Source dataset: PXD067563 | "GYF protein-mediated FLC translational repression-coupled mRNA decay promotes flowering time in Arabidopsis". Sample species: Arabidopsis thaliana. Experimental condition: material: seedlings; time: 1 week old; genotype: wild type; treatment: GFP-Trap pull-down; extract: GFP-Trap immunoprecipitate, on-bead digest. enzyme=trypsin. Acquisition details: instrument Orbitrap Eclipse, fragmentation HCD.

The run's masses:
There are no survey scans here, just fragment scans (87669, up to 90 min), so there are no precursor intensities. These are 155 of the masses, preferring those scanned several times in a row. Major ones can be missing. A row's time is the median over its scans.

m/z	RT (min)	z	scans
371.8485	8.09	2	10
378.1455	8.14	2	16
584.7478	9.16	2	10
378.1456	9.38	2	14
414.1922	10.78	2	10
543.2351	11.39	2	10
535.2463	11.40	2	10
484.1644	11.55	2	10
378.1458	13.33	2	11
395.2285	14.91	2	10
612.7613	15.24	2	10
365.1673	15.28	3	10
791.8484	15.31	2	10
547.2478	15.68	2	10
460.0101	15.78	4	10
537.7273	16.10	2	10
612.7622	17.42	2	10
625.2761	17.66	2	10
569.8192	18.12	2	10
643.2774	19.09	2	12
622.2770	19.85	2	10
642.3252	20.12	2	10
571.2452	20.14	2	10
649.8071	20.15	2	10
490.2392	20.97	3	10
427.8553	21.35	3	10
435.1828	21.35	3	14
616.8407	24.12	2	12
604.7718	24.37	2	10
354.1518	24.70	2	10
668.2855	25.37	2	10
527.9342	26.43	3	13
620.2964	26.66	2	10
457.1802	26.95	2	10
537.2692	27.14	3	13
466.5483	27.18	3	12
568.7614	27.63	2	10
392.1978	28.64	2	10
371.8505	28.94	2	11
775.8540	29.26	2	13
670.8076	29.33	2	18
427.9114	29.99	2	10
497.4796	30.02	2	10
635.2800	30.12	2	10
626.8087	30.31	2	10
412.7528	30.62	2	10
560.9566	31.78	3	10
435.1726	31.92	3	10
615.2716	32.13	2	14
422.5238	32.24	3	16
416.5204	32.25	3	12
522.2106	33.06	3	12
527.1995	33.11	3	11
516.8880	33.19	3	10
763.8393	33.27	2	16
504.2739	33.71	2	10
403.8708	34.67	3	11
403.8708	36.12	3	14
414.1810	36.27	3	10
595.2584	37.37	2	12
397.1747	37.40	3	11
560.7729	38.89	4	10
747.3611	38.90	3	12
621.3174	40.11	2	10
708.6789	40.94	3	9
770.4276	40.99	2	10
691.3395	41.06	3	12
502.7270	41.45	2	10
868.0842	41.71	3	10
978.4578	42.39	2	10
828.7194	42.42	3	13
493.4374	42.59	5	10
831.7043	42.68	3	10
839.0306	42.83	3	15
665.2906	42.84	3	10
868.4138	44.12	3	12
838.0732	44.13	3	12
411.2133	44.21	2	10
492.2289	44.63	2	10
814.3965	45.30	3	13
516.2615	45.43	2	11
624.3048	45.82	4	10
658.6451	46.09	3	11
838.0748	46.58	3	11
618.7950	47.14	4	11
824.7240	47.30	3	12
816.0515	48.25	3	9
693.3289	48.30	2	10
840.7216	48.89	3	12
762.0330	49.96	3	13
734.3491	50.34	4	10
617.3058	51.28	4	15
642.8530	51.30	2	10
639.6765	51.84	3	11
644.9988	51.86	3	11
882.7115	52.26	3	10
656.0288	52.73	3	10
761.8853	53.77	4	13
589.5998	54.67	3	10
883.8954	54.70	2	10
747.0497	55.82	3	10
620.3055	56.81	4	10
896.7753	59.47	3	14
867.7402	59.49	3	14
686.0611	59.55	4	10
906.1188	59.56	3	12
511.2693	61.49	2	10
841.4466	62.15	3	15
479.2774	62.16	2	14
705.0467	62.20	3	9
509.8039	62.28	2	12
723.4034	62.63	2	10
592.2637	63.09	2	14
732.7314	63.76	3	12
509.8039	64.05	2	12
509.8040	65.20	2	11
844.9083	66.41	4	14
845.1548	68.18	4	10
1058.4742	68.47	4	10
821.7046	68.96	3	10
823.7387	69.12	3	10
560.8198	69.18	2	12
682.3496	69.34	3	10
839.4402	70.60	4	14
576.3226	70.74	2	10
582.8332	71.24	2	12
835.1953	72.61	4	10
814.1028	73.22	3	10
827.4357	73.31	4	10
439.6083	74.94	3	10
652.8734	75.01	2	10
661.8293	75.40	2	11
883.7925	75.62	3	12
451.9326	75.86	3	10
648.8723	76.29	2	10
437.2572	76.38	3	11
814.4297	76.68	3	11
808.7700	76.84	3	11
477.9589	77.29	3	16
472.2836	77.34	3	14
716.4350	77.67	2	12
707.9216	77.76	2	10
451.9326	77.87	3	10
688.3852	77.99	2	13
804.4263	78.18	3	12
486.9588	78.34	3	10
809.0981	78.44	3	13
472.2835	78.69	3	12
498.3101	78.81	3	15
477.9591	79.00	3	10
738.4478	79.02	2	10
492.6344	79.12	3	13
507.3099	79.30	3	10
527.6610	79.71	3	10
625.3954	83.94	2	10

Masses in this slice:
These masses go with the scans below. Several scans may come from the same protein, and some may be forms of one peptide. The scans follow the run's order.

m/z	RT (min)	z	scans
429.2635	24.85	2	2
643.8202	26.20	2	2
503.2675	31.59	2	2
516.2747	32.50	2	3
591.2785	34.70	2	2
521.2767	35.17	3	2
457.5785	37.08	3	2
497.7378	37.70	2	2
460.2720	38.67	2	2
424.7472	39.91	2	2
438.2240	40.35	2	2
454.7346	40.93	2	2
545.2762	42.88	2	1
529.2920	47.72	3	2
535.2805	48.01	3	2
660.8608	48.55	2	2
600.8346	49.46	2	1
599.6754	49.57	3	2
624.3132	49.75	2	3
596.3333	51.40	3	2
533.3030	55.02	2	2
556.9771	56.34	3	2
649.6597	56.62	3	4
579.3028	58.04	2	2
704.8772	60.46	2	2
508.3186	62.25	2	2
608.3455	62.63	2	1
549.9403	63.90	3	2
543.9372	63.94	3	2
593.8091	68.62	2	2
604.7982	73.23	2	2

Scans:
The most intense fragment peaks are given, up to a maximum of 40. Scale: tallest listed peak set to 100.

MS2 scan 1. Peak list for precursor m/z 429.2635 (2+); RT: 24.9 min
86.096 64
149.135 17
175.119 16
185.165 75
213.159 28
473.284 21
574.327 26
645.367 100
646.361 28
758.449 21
Suggested sequence: VLATALNR
Conf.: confident, 99%
Explained peaks:
86.096	imm L/I
175.119	y1+
185.165	a2+
213.159	b2+
473.284	y4+
574.327	y5+
645.367	y6+
758.449	y7+

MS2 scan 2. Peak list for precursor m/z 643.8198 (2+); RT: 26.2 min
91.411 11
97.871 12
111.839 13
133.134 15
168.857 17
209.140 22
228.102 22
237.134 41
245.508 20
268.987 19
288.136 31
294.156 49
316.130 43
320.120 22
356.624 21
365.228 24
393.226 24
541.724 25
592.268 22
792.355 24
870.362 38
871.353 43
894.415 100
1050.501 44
Suggested sequence: VHGVPMSTATMR
Conf.: fairly confident, 90%
Explained peaks:
209.140	a2+
237.134	b2+
294.156	b3+
316.130	internal PMS
365.228	a4+
393.226	b4+
894.415	y8+
1050.501	y10+

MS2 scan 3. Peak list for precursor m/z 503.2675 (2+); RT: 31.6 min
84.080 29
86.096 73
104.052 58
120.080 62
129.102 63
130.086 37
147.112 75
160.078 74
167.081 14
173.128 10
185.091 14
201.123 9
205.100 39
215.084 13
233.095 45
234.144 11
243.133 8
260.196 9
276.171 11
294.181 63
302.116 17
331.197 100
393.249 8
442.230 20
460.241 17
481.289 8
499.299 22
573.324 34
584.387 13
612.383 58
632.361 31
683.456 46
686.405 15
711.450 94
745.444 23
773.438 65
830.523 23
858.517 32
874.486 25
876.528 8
Suggested sequence: MTSILEPSK
Conf.: confident, 99%
Explained peaks:
84.080	imm K-NH3
86.096	imm L/I
104.052	imm M
129.102	y1-H2O+
130.086	y1-NH3+
147.112	y1+
167.081	internal PS-H2O
173.128	internal SI-CO
185.091	internal PS
201.123	internal SI
205.100	a2+
215.084	b2-H2O+
233.095	b2+
234.144	y2+
243.133	internal LE
302.116	b3-H2O+
331.197	y3+
442.230	y4-H2O+
460.241	y4+
573.324	y5+
686.405	y6+
773.438	y7+
874.486	y8+
Likely interfering peptide: RLQTIVFK, 2+, precursor 502.82. Ions: y2+ 294.181, y3+ 393.249, b4+ 499.299, b5+ 612.383, b6+ 711.450, b7+ 858.517

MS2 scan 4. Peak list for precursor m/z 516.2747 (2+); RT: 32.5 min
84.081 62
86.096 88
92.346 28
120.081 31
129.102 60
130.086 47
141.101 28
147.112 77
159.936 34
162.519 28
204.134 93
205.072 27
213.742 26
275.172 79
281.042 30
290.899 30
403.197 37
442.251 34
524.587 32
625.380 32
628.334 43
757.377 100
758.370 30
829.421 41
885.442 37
Suggested sequence: RVWWEAGK
Conf.: confident, 98%
Explained peaks:
84.081	imm K-NH3
129.102	y1-H2O+
130.086	y1-NH3+
147.112	y1+
204.134	y2+
275.172	y3+
442.251	b3+
628.334	b4+
757.377	b5+
758.370	y6-H2O+
885.442	b7+

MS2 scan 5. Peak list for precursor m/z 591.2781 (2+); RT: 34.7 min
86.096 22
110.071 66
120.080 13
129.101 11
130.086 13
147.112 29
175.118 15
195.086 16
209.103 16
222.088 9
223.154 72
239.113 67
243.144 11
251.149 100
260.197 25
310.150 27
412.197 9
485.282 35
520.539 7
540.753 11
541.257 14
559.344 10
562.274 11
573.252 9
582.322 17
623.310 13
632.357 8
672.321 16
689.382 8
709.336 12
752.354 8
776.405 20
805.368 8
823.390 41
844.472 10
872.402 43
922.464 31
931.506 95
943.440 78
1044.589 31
Suggested sequence: THAYFSWNR
Conf.: confident, 99%
Explained peaks:
110.071	imm H
120.080	imm F
175.118	y1+
239.113	b2+
310.150	b3+
540.753	y8++
541.257	y8++ M+1
562.274	y4+
709.336	y5+
872.402	y6+
943.440	y7+
Likely interfering peptide: HLSGLDEAVIK, 2+, precursor 591.33. Ions: y1+ 147.112, b2+ 251.149, y2+ 260.197, y5+ 559.344, b6+ 623.310, b7+ 752.354, b8+ 823.390, y8+ 844.472, b9+ 922.464, y9+ 931.506, y10+ 1044.589

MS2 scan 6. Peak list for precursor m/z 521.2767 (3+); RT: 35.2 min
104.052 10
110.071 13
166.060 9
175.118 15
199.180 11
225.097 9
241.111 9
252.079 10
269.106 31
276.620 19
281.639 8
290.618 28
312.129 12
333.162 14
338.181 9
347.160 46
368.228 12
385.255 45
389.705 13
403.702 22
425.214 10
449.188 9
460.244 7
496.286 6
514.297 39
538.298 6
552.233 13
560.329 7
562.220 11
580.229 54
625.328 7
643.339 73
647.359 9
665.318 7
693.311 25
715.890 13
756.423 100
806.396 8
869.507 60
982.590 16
Suggested sequence: MHSSHLLLEEPIR
Conf.: confident, 99%
Explained peaks:
104.052	imm M
110.071	imm H
175.118	y1+
225.097	internal HS
241.111	a2+
269.106	b2+
290.618	b5++
312.129	internal HSS
338.181	internal SHL
347.160	b6++
368.228	y3-NH3+
385.255	y3+
403.702	b7++
425.214	internal SSHL
449.188	internal HSSH
460.244	b8++
496.286	y4-H2O+
514.297	y4+
552.233	a5+
560.329	y9++
562.220	b5-H2O+
580.229	b5+
625.328	y5-H2O+
643.339	y5+
647.359	y11++
665.318	a6+
693.311	b6+
715.890	y12++
756.423	y6+
806.396	b7+
869.507	y7+
982.590	y8+

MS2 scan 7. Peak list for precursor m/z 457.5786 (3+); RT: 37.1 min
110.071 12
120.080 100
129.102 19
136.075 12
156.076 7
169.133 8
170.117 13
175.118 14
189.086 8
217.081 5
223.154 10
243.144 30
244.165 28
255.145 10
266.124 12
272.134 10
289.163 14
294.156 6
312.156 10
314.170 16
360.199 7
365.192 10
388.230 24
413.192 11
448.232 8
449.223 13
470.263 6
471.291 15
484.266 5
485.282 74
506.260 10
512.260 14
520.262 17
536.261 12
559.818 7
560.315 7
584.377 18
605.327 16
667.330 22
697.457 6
Suggested sequence: YKVDVVFAGHVH
Conf.: confident, 99%
Explained peaks:
110.071	imm H
120.080	imm F
136.075	imm Y
156.076	y1+
255.145	y2+
266.124	internal AGH
294.156	internal GHV
314.170	internal VDV
365.192	internal AGHV
413.192	internal FAGH
449.223	y4+
506.260	b4+
520.262	y5+
605.327	b5+
667.330	y6+

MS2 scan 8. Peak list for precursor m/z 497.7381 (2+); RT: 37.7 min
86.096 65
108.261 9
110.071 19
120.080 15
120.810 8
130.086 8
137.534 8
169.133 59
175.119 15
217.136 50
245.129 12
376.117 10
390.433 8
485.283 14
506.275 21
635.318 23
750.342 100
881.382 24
Suggested sequence: LMDEMLSR
Conf.: confident, 99%
Explained peaks:
86.096	imm L/I
175.119	y1+
217.136	a2+
245.129	b2+
376.117	internal MDE
506.275	y4+
635.318	y5+
750.342	y6+
881.382	y7+

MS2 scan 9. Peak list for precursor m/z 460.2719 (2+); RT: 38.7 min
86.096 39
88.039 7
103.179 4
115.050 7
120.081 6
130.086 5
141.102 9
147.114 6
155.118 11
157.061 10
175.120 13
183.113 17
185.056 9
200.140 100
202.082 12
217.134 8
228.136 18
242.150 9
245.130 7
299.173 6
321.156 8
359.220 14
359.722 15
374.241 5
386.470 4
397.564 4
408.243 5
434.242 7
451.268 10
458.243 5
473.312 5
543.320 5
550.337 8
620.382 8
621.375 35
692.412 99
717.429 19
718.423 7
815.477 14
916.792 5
Suggested sequence: NIAAVIYR
Conf.: confident, 99%
Explained peaks:
86.096	imm L/I
175.120	y1+
200.140	a2+
228.136	b2+
242.150	internal AAV
299.173	b3+
321.156	y2-NH3+
434.242	y3-NH3+
451.268	y3+
550.337	y4+
621.375	y5+
692.412	y6+

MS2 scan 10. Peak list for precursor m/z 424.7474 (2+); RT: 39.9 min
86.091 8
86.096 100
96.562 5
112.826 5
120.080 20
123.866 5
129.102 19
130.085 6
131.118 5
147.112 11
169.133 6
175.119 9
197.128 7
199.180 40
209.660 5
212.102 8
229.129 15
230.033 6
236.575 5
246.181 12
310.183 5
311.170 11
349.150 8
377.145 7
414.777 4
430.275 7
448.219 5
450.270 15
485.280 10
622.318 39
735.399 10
Suggested sequence: LIGDGFVK
Conf.: fairly confident, 90%
Explained peaks:
86.096	imm L/I
120.080	imm F
129.102	y1-H2O+
130.085	y1-NH3+
147.112	y1+
199.180	a2+
246.181	y2+
377.145	internal GDGF
450.270	y4+
622.318	y6+
735.399	y7+

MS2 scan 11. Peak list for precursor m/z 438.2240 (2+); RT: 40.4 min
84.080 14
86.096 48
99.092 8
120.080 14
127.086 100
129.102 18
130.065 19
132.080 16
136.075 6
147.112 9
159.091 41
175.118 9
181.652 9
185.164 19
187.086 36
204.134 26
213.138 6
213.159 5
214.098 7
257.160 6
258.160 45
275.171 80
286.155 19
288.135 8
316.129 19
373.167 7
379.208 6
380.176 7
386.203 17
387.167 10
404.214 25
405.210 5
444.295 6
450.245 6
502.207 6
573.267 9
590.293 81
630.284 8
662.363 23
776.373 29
Against scan 4, the neutral mass is about 156.10 Da lighter. The peaks in common include that scan's y1+, y2+ and y3+. Shifted by that mass: scan 4's b3+ to 286.155 (b2+ here).
Suggested sequence: VWWEAGK
Conf.: confident, 99%
Explained peaks:
84.080	imm K-NH3
129.102	y1-H2O+
147.112	y1+
159.091	imm W
204.134	y2+
257.160	y3-H2O+
258.160	a2+
275.171	y3+
286.155	b2+
288.135	internal WE-CO
316.129	internal WE
373.167	internal WW
380.176	y6-NH3++
386.203	y4-H2O+
387.167	internal WEA
404.214	y4+
502.207	internal WWE
573.267	y5-NH3+
590.293	y5+
776.373	y6+

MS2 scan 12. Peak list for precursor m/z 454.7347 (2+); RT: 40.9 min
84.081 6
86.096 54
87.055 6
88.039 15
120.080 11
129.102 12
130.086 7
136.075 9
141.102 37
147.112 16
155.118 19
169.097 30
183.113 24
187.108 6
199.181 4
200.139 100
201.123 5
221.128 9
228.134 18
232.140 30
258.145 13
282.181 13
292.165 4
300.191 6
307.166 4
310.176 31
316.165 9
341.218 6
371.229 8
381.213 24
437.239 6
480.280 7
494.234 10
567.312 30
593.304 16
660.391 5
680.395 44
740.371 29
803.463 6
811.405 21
Suggested sequence: PAFVFDGR
Conf.: confident, 99%
Explained peaks:
88.039	imm D
120.080	imm F
141.102	a2+
169.097	b2+
232.140	y2+
316.165	b3+
494.234	y4+
593.304	y5+
740.371	y6+
811.405	y7+

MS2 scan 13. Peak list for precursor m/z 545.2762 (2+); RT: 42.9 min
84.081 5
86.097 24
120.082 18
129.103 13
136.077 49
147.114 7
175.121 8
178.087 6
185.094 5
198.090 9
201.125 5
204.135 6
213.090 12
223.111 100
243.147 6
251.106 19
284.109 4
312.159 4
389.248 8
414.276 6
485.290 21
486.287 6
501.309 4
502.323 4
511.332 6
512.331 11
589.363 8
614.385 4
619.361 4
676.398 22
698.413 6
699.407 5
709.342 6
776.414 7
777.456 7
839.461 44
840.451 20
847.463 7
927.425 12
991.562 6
Suggested sequence: SYYSSLLEK
Conf.: confident, 99%
Explained peaks:
84.081	imm K-NH3
86.097	imm L/I
129.103	y1-H2O+
136.077	imm Y
147.114	y1+
201.125	internal SL
223.111	a2+
251.106	b2+
389.248	y3+
589.363	y5+
676.398	y6+
839.461	y7+

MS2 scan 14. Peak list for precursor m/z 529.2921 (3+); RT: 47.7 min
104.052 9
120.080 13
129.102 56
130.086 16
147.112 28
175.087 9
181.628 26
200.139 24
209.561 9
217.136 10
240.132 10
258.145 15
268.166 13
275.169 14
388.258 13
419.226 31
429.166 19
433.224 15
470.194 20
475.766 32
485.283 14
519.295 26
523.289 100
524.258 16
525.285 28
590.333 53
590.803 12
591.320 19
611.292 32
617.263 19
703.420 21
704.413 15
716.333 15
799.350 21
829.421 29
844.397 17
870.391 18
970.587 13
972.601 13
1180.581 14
Suggested sequence: EDKDKPGLLAMLQK
Conf.: confident, 99%
Explained peaks:
104.052	imm M
129.102	y1-H2O+
130.086	y1-NH3+
147.112	y1+
258.145	y2-NH3+
268.166	internal PGL
275.169	y2+
388.258	y3+
433.224	b8-H2O++
470.194	b4-H2O+
519.295	y4+
523.289	prec-H2O+++
525.285	b10-H2O++
590.333	y5+
590.803	b11-H2O++
703.420	y6+
970.587	y9+
1180.581	b11-H2O+

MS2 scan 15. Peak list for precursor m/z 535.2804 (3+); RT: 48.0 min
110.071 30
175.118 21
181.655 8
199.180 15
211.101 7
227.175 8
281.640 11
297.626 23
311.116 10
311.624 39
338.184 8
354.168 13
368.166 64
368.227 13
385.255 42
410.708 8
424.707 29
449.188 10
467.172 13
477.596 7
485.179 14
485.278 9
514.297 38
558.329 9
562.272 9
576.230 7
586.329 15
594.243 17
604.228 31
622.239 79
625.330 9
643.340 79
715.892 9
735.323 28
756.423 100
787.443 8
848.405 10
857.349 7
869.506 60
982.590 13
Against scan 6, the neutral mass is about 42.01 Da heavier. Recurring here: that scan's y1+, y3+, y4+, y5+, y6+, y7+, y8+ and y12++. Moved by the same mass, divided by the ion's charge: scan 6's b2+ to 311.116, b5+ to 622.239, b5++ to 311.624, b6+ to 735.323, b6++ to 368.166.
Suggested sequence: [+42.0106]-MHSSHLLLEEPIR
Conf.: confident, 99%
Explained peaks:
110.071	imm H
175.118	y1+
199.180	internal LL-CO
227.175	internal LL
311.116	b2+
311.624	b5++
338.184	internal SHL
368.166	b6++
368.227	y3-NH3+
385.255	y3+
424.707	b7++
449.188	internal HSSH
467.172	b4-H2O+
477.596	y12+++
485.179	b4+
514.297	y4+
594.243	a5+
604.228	b5-H2O+
622.239	b5+
625.330	y5-H2O+
643.340	y5+
715.892	y12++
735.323	b6+
756.423	y6+
848.405	b7+
869.506	y7+
982.590	y8+

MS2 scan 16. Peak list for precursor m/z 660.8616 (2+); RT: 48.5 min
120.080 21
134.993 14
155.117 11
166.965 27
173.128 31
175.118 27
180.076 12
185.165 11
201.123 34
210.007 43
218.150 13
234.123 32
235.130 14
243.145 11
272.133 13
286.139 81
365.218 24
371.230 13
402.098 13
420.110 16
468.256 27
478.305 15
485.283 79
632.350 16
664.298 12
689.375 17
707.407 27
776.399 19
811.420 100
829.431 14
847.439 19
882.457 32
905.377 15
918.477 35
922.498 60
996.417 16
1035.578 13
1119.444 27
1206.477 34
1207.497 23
Suggested sequence: LGDLSQTQIFAK
Conf.: confident, 99%
Explained peaks:
120.080	imm F
201.123	y2-NH3+
218.150	y2+
286.139	b3+
365.218	y3+
478.305	y4+
707.407	y6+
922.498	y8+
1035.578	y9+

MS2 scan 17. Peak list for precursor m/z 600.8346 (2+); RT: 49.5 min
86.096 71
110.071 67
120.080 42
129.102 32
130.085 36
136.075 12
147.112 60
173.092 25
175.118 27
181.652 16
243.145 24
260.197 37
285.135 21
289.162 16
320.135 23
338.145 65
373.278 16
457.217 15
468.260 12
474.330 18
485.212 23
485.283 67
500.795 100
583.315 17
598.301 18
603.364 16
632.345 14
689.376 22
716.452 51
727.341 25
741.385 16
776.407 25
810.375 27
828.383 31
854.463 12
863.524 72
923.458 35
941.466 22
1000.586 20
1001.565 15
Suggested sequence: AEHFLETLIK
Conf.: confident, 99%
Explained peaks:
86.096	imm L/I
110.071	imm H
120.080	imm F
129.102	y1-H2O+
130.085	y1-NH3+
147.112	y1+
173.092	a2+
260.197	y2+
285.135	internal HF
320.135	b3-H2O+
338.145	b3+
373.278	y3+
457.217	a4+
474.330	y4+
485.212	b4+
500.795	y8++
598.301	b5+
603.364	y5+
716.452	y6+
727.341	b6+
810.375	b7-H2O+
828.383	b7+
863.524	y7+
923.458	b8-H2O+
941.466	b8+
1000.586	y8+

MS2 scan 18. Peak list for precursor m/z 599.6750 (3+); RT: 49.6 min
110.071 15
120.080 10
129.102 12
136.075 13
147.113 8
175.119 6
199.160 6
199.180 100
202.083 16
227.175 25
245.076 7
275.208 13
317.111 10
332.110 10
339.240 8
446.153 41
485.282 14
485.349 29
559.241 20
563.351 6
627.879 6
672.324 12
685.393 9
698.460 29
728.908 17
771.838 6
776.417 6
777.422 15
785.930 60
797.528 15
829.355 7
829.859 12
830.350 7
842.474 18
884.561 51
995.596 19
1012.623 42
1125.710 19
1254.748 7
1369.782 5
Suggested sequence: IINSDEIQSVVNPIKK
Conf.: confident, 99%
Explained peaks:
129.102	y1-H2O+
147.113	y1+
199.180	a2+
202.083	internal NS
227.175	b2+
245.076	internal DE
275.208	y2+
317.111	internal NSD
332.110	internal SDE
339.240	internal PIK
446.153	internal NSDE
485.349	y4+
563.351	y10++
627.879	y11++
672.324	b6+
685.393	y12++
698.460	y6+
728.908	y13++
777.422	y14-NH3++
785.930	y14++
797.528	y7+
842.474	y15++
884.561	y8+
995.596	y9-NH3+
1012.623	y9+
1125.710	y10+
1254.748	y11+
1369.782	y12+

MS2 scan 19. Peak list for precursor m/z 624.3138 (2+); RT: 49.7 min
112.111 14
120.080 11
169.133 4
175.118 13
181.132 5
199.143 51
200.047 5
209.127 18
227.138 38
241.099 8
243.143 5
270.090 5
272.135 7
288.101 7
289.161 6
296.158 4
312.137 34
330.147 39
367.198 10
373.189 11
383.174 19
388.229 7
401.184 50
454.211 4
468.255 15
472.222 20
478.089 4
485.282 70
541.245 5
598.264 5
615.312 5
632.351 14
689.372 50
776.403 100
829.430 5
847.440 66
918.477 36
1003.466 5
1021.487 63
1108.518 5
Suggested sequence: [+42.0106]-MVQASWTLNR
Conf.: leaning, 75%
Competing matches: another sequence or form, doubtful, 25%
Explained peaks:
175.118	y1+
272.135	y2-NH3+
289.161	y2+
373.189	a3+
383.174	b3-H2O+
401.184	b3+
454.211	b4-H2O+
472.222	b4+
485.282	y4-H2O+
541.245	b5-H2O+
615.312	prec-H2O++
689.372	y5+
776.403	y6+
829.430	y7-H2O+
847.440	y7+

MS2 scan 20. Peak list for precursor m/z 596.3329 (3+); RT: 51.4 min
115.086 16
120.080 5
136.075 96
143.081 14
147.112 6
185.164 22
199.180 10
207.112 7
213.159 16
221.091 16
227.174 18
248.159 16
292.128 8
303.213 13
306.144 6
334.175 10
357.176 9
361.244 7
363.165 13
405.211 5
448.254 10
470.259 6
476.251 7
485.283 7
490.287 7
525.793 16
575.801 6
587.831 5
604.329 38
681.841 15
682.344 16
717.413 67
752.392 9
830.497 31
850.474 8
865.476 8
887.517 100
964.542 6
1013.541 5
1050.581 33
Suggested sequence: IVVIPDHYIFTADKR
Conf.: confident, 99%
Explained peaks:
120.080	imm F
136.075	imm Y
185.164	a2+
213.159	b2+
303.213	y2+
575.801	y9++
681.841	y11++
682.344	y11++ M+1
850.474	y7+
1013.541	y8+
Likely interfering peptide: AAYGLINEITK, 2+, precursor 596.83. Ions: b2+ 143.081, y1+ 147.112, y2+ 248.159, b3+ 306.144, y3+ 361.244, b4+ 363.165, b5+ 476.251, y4+ 490.287, y5+ 604.329, y6+ 717.413, y7+ 830.497, y8+ 887.517, y9+ 1050.581

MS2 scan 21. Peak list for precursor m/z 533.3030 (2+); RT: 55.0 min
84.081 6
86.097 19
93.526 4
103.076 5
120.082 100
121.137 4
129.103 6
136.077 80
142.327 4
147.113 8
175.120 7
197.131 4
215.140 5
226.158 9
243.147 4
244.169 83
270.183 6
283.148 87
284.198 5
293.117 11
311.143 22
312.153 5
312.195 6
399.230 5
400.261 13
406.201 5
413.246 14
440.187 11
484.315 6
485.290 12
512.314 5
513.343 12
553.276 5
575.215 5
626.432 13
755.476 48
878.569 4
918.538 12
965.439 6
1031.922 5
Suggested sequence: FYEILGVPK
Conf.: confident, 99%
Explained peaks:
84.081	imm K-NH3
86.097	imm L/I
120.082	imm F
129.103	y1-H2O+
136.077	imm Y
147.113	y1+
197.131	internal VP
226.158	y2-H2O+
244.169	y2+
270.183	internal LGV
283.148	a2+
293.117	internal YE
311.143	b2+
400.261	y4+
406.201	internal YEI
413.246	internal EILG
440.187	b3+
513.343	y5+
553.276	b4+
626.432	y6+
755.476	y7+
918.538	y8+

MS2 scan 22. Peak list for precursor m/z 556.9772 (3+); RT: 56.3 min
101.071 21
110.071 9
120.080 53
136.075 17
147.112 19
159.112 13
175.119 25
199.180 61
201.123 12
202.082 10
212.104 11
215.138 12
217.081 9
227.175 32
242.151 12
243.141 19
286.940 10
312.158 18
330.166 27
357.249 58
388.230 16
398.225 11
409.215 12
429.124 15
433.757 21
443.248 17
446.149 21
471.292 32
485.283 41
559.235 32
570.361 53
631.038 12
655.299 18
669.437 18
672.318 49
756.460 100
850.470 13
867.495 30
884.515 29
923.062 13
Relative to scan 18, the neutral mass is about 128.09 Da lighter. The peaks in common include scan 18's b2+, b6+ and y1+. Shifted by that mass: scan 18's y4+ to 357.249 (y3+ here), y6+ to 570.361 (y5+ here), y8+ to 756.460 (y7+ here), y9+ to 884.515 (y8+ here).
Suggested sequence: IINSDEIQSVVNPIK
Conf.: confident, 99%
Explained peaks:
101.071	imm Q
147.112	y1+
199.180	a2+
202.082	internal NS
212.104	internal NP
227.175	b2+
242.151	internal IQ
357.249	y3+
433.757	y8-H2O++
446.149	internal NSDE
471.292	y4+
570.361	y5+
672.318	b6+
756.460	y7+
867.495	y8-NH3+
884.515	y8+

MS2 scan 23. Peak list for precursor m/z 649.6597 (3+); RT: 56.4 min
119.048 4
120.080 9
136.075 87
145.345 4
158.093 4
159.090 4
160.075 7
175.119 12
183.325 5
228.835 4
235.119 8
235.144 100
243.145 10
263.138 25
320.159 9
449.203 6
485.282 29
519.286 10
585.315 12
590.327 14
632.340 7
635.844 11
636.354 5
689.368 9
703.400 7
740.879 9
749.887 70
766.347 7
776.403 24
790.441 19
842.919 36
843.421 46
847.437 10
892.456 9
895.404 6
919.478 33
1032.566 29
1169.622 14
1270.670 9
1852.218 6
Suggested sequence: YVGEPMTHLESIASSAVR
Conf.: confident, 99%
Explained peaks:
136.075	imm Y
158.093	y1-NH3+
175.119	y1+
235.144	a2+
263.138	b2+
320.159	b3+
449.203	b4+
519.286	y5+
585.315	y11++
590.327	y6+
635.844	y12++
703.400	y7+
740.879	y14-H2O++
749.887	y14++
790.441	y8+
842.919	y16++
843.421	y16++ M+1
892.456	y17++
919.478	y9+
1032.566	y10+
1169.622	y11+
1270.670	y12+

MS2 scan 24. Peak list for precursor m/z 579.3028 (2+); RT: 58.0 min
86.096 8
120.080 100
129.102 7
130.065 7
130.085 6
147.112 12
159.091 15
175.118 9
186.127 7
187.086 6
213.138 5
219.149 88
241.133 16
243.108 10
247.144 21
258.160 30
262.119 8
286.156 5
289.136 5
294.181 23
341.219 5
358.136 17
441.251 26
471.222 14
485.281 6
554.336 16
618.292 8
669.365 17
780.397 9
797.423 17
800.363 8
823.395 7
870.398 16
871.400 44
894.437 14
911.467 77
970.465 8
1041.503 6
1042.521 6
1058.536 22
Suggested sequence: VFNQDLFFK
Conf.: confident, 99%
Explained peaks:
86.096	imm L/I
120.080	imm F
129.102	y1-H2O+
130.085	y1-NH3+
147.112	y1+
219.149	a2+
243.108	internal NQ
247.144	b2+
262.119	internal FN
294.181	y2+
358.136	internal NQD
441.251	y3+
471.222	internal NQDL
554.336	y4+
669.365	y5+
780.397	y6-NH3+
797.423	y6+
894.437	y7-NH3+
911.467	y7+
1041.503	y8-NH3+
1058.536	y8+

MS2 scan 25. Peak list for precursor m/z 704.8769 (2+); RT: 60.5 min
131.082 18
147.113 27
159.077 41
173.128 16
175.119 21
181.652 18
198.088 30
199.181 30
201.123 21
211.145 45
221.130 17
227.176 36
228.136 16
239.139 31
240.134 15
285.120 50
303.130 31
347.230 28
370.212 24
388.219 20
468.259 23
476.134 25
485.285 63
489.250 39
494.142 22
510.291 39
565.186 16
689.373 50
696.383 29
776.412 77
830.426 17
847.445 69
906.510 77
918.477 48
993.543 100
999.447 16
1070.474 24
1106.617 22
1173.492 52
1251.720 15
Suggested sequence: ASGSISPLWYSIK
Conf.: confident, 99%
Explained peaks:
131.082	a2+
147.113	y1+
159.077	b2+
198.088	b3-H2O+
285.120	b4-H2O+
303.130	b4+
347.230	y3+
510.291	y4+
906.510	y7+
993.543	y8+
1106.617	y9+

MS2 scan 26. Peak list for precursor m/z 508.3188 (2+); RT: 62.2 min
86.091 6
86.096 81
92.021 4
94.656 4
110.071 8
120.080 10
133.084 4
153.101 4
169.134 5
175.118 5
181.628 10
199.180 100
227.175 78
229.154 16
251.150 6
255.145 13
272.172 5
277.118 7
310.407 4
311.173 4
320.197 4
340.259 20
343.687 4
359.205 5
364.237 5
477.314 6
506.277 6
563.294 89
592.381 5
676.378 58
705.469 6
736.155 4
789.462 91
Suggested sequence: LILIGFSPR
Conf.: confident, 99%
Explained peaks:
86.096	imm L/I
120.080	imm F
175.118	y1+
199.180	a2+
227.175	b2+
255.145	y2-NH3+
272.172	y2+
340.259	b3+
359.205	y3+
506.277	y4+
563.294	y5+
676.378	y6+
789.462	y7+

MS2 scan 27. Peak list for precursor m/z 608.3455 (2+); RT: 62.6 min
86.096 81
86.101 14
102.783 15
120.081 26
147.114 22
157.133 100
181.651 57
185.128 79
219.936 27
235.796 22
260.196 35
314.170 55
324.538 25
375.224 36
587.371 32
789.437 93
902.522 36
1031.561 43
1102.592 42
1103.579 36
Suggested sequence: LAEISDLVDLK
Conf.: confident, 99%
Explained peaks:
86.096	imm L/I
147.114	y1+
157.133	a2+
185.128	b2+
260.196	y2+
314.170	b3+
375.224	y3+
587.371	y5+
789.437	y7+
902.522	y8+
1031.561	y9+
1102.592	y10+

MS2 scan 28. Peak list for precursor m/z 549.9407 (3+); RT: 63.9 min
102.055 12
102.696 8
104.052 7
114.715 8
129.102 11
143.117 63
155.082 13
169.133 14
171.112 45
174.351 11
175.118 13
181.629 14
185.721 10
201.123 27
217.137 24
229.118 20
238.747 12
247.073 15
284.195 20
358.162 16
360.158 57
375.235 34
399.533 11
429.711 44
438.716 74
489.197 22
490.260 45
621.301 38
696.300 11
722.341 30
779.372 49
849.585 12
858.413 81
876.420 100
Suggested sequence: AVLMDLEPGTMDSLR
Conf.: tentative, 50%
Competing matches: AVLMDLEPGTMDSIR, tentative, 50%
The I/L forms fit the peaks equally well.
Explained peaks (first sequence):
102.055	imm E
104.052	imm M
143.117	a2+
155.082	internal PG
171.112	b2+
175.118	y1+
201.123	internal SL
229.118	internal DL
247.073	internal MD
284.195	b3+
358.162	internal DLE
360.158	internal LMD
375.235	y3+
429.711	y8-H2O++
438.716	y8++
489.197	internal MDLE
490.260	y4+
621.301	y5+
722.341	y6+
779.372	y7+
858.413	y8-H2O+
876.420	y8+

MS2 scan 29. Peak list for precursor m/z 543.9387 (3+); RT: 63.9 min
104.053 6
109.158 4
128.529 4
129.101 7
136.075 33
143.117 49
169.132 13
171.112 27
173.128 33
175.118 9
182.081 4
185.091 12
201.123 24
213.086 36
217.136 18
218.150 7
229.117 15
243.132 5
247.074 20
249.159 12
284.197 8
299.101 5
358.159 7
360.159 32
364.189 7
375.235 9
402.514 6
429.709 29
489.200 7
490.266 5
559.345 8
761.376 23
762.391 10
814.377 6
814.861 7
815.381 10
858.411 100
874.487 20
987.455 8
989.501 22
Suggested sequence: AVLMDLEPGT[-18.0106]MDSLR
Conf.: tentative, 40%
Competing matches: AVLMDLEPGT[-18.0106]MDSIR, tentative, 40%; another sequence or form, doubtful, 20%
The I/L forms fit the peaks equally well.
Explained peaks (first sequence):
104.053	imm M
143.117	a2+
171.112	b2+
173.128	internal SL-CO
175.118	y1+
201.123	internal SL
229.117	internal DL
243.132	internal LE
247.074	internal MD
284.197	b3+
358.159	internal DLE
360.159	internal LMD
375.235	y3+
429.709	y8++
489.200	internal MDLE
490.266	y4+
858.411	y8+
987.455	y9+

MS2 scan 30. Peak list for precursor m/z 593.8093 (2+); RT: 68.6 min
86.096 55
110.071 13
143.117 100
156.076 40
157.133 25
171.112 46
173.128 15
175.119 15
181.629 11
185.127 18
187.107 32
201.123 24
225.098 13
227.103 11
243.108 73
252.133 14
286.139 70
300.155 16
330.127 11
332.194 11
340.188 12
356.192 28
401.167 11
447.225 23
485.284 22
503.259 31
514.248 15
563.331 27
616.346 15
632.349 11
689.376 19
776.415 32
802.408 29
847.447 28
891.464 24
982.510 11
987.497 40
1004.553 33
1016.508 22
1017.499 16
Suggested sequence: GLDVDALFISH
Conf.: confident, 99%
Explained peaks:
86.096	imm L/I
110.071	imm H
143.117	a2+
156.076	y1+
157.133	internal AL-CO
171.112	b2+
173.128	internal IS-CO
185.127	internal AL
201.123	internal IS
225.098	y2-H2O+
243.108	y2+
286.139	b3+
300.155	internal DAL
330.127	internal DVD
332.194	internal ALF
356.192	y3+
401.167	internal DVDA
447.225	internal DALF
503.259	y4+
616.346	y5+
802.408	y7+
1016.508	y9+

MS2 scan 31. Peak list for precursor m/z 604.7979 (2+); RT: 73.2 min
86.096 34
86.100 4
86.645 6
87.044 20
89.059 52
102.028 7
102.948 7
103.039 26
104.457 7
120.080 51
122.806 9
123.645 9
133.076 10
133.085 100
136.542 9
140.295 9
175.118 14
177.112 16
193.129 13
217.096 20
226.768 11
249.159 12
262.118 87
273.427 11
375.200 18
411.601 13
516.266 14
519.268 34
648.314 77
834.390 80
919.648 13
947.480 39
Suggested sequence: FNLWEVMGGR
Conf.: confident, 99%
Explained peaks:
86.096	imm L/I
120.080	imm F
175.118	y1+
262.118	b2+
375.200	b3+
519.268	y5+
648.314	y6+
834.390	y7+
947.480	y8+

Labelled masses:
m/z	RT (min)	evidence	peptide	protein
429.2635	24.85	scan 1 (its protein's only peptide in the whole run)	VLATALNR	Enoyl reductase (ER) domain-containing protein (A0A178V300) (rests on one peptide)
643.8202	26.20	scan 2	VHGVPMSTATMR	GSTF8
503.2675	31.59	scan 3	MTSILEPSK	Pyruvate kinase (Q9SJQ0)
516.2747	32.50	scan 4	RVWWEAGK	RPL28
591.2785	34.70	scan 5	THAYFSWNR	PAP12
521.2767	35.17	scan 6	MHSSHLLLEEPIR	Pyruvate kinase (Q9SJQ0)
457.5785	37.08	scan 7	YKVDVVFAGHVH	PAP12 (or a close relative)
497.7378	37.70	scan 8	LMDEMLSR	At3g04760
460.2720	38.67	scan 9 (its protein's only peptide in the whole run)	NIAAVIYR	HHL1 (rests on one peptide)
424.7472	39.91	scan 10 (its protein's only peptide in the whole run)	LIGDGFVK	AKR4C8 (rests on one peptide)
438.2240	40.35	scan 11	VWWEAGK	RPL28
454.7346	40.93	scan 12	PAFVFDGR	UGD2 (or a close relative)
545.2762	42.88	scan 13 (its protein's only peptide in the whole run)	SYYSSLLEK	hypothetical protein (A0A7G2EX33) (rests on one peptide)
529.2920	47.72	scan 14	EDKDKPGLLAMLQK	Uncharacterized protein (A0A654EUS8)
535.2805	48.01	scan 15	[+42.0106]-MHSSHLLLEEPIR	Pyruvate kinase (Q9SJQ0)
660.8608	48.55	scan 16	LGDLSQTQIFAK	a variant or close relative of Pyruvate kinase (Q9SJQ0)
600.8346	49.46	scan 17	AEHFLETLIK	Uncharacterized protein (A0A654EUS8)
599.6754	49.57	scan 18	IINSDEIQSVVNPIKK	RPL4A
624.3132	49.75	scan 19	[+42.0106]-MVQASWTLNR (uncertain)	-
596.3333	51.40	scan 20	IVVIPDHYIFTADKR	IIL1
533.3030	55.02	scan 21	FYEILGVPK	ATJ3 (or a close relative)
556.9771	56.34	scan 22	IINSDEIQSVVNPIK	RPL4A
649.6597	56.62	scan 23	YVGEPMTHLESIASSAVR	Pyruvate kinase (Q9SJQ0)
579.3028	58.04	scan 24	VFNQDLFFK	Pyruvate kinase (Q9SJQ0)
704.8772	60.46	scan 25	ASGSISPLWYSIK	PAP12
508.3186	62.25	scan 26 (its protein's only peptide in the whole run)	LILIGFSPR	D14 (rests on one peptide)
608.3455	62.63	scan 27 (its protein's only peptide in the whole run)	LAEISDLVDLK	NAD(P)-binding Rossmann-fold superfamily protein (A0A384L043) (rests on one peptide)
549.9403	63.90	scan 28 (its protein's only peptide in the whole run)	AVLMDLEPGTMDSLR (I or L uncertain)	TUBB3 (or a close relative) (rests on one peptide)
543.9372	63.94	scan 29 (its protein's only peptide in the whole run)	AVLMDLEPGT[-18.0106]MDSLR (I or L uncertain)	TUBB3 (or a close relative) (rests on one peptide)
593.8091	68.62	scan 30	GLDVDALFISH	RPL17A (or a close relative)
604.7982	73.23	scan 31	FNLWEVMGGR	ndhS

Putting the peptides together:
- Scans 3, 6, 15, 16, 23 and 24: 5 peptides of Pyruvate kinase (At2g36580, Q9SJQ0) or of its close relatives.
- Scans 4 and 11: 2 peptides of Large ribosomal subunit protein bL28c (RPL28, O22795). These scans cover residues 102-109 of its 143 residues.
- Scans 5, 7 and 25: 3 peptides of Fe(3+)-Zn(2+) purple acid phosphatase 12 (PAP12, Q38924). These scans cover residues 262-274, 347-358 and 431-439 of its 469 residues. 1 of the peptides could also come from a close relative.
- Scans 14 and 17: 2 peptides of Uncharacterized protein (At2g21385, A0A654EUS8). These scans cover residues 212-225 and 250-259 of its 330 residues.
- Scans 18 and 22: 2 peptides of Large ribosomal subunit protein uL4z (RPL4A, Q9SF40). These scans cover residues 298-313 of its 406 residues.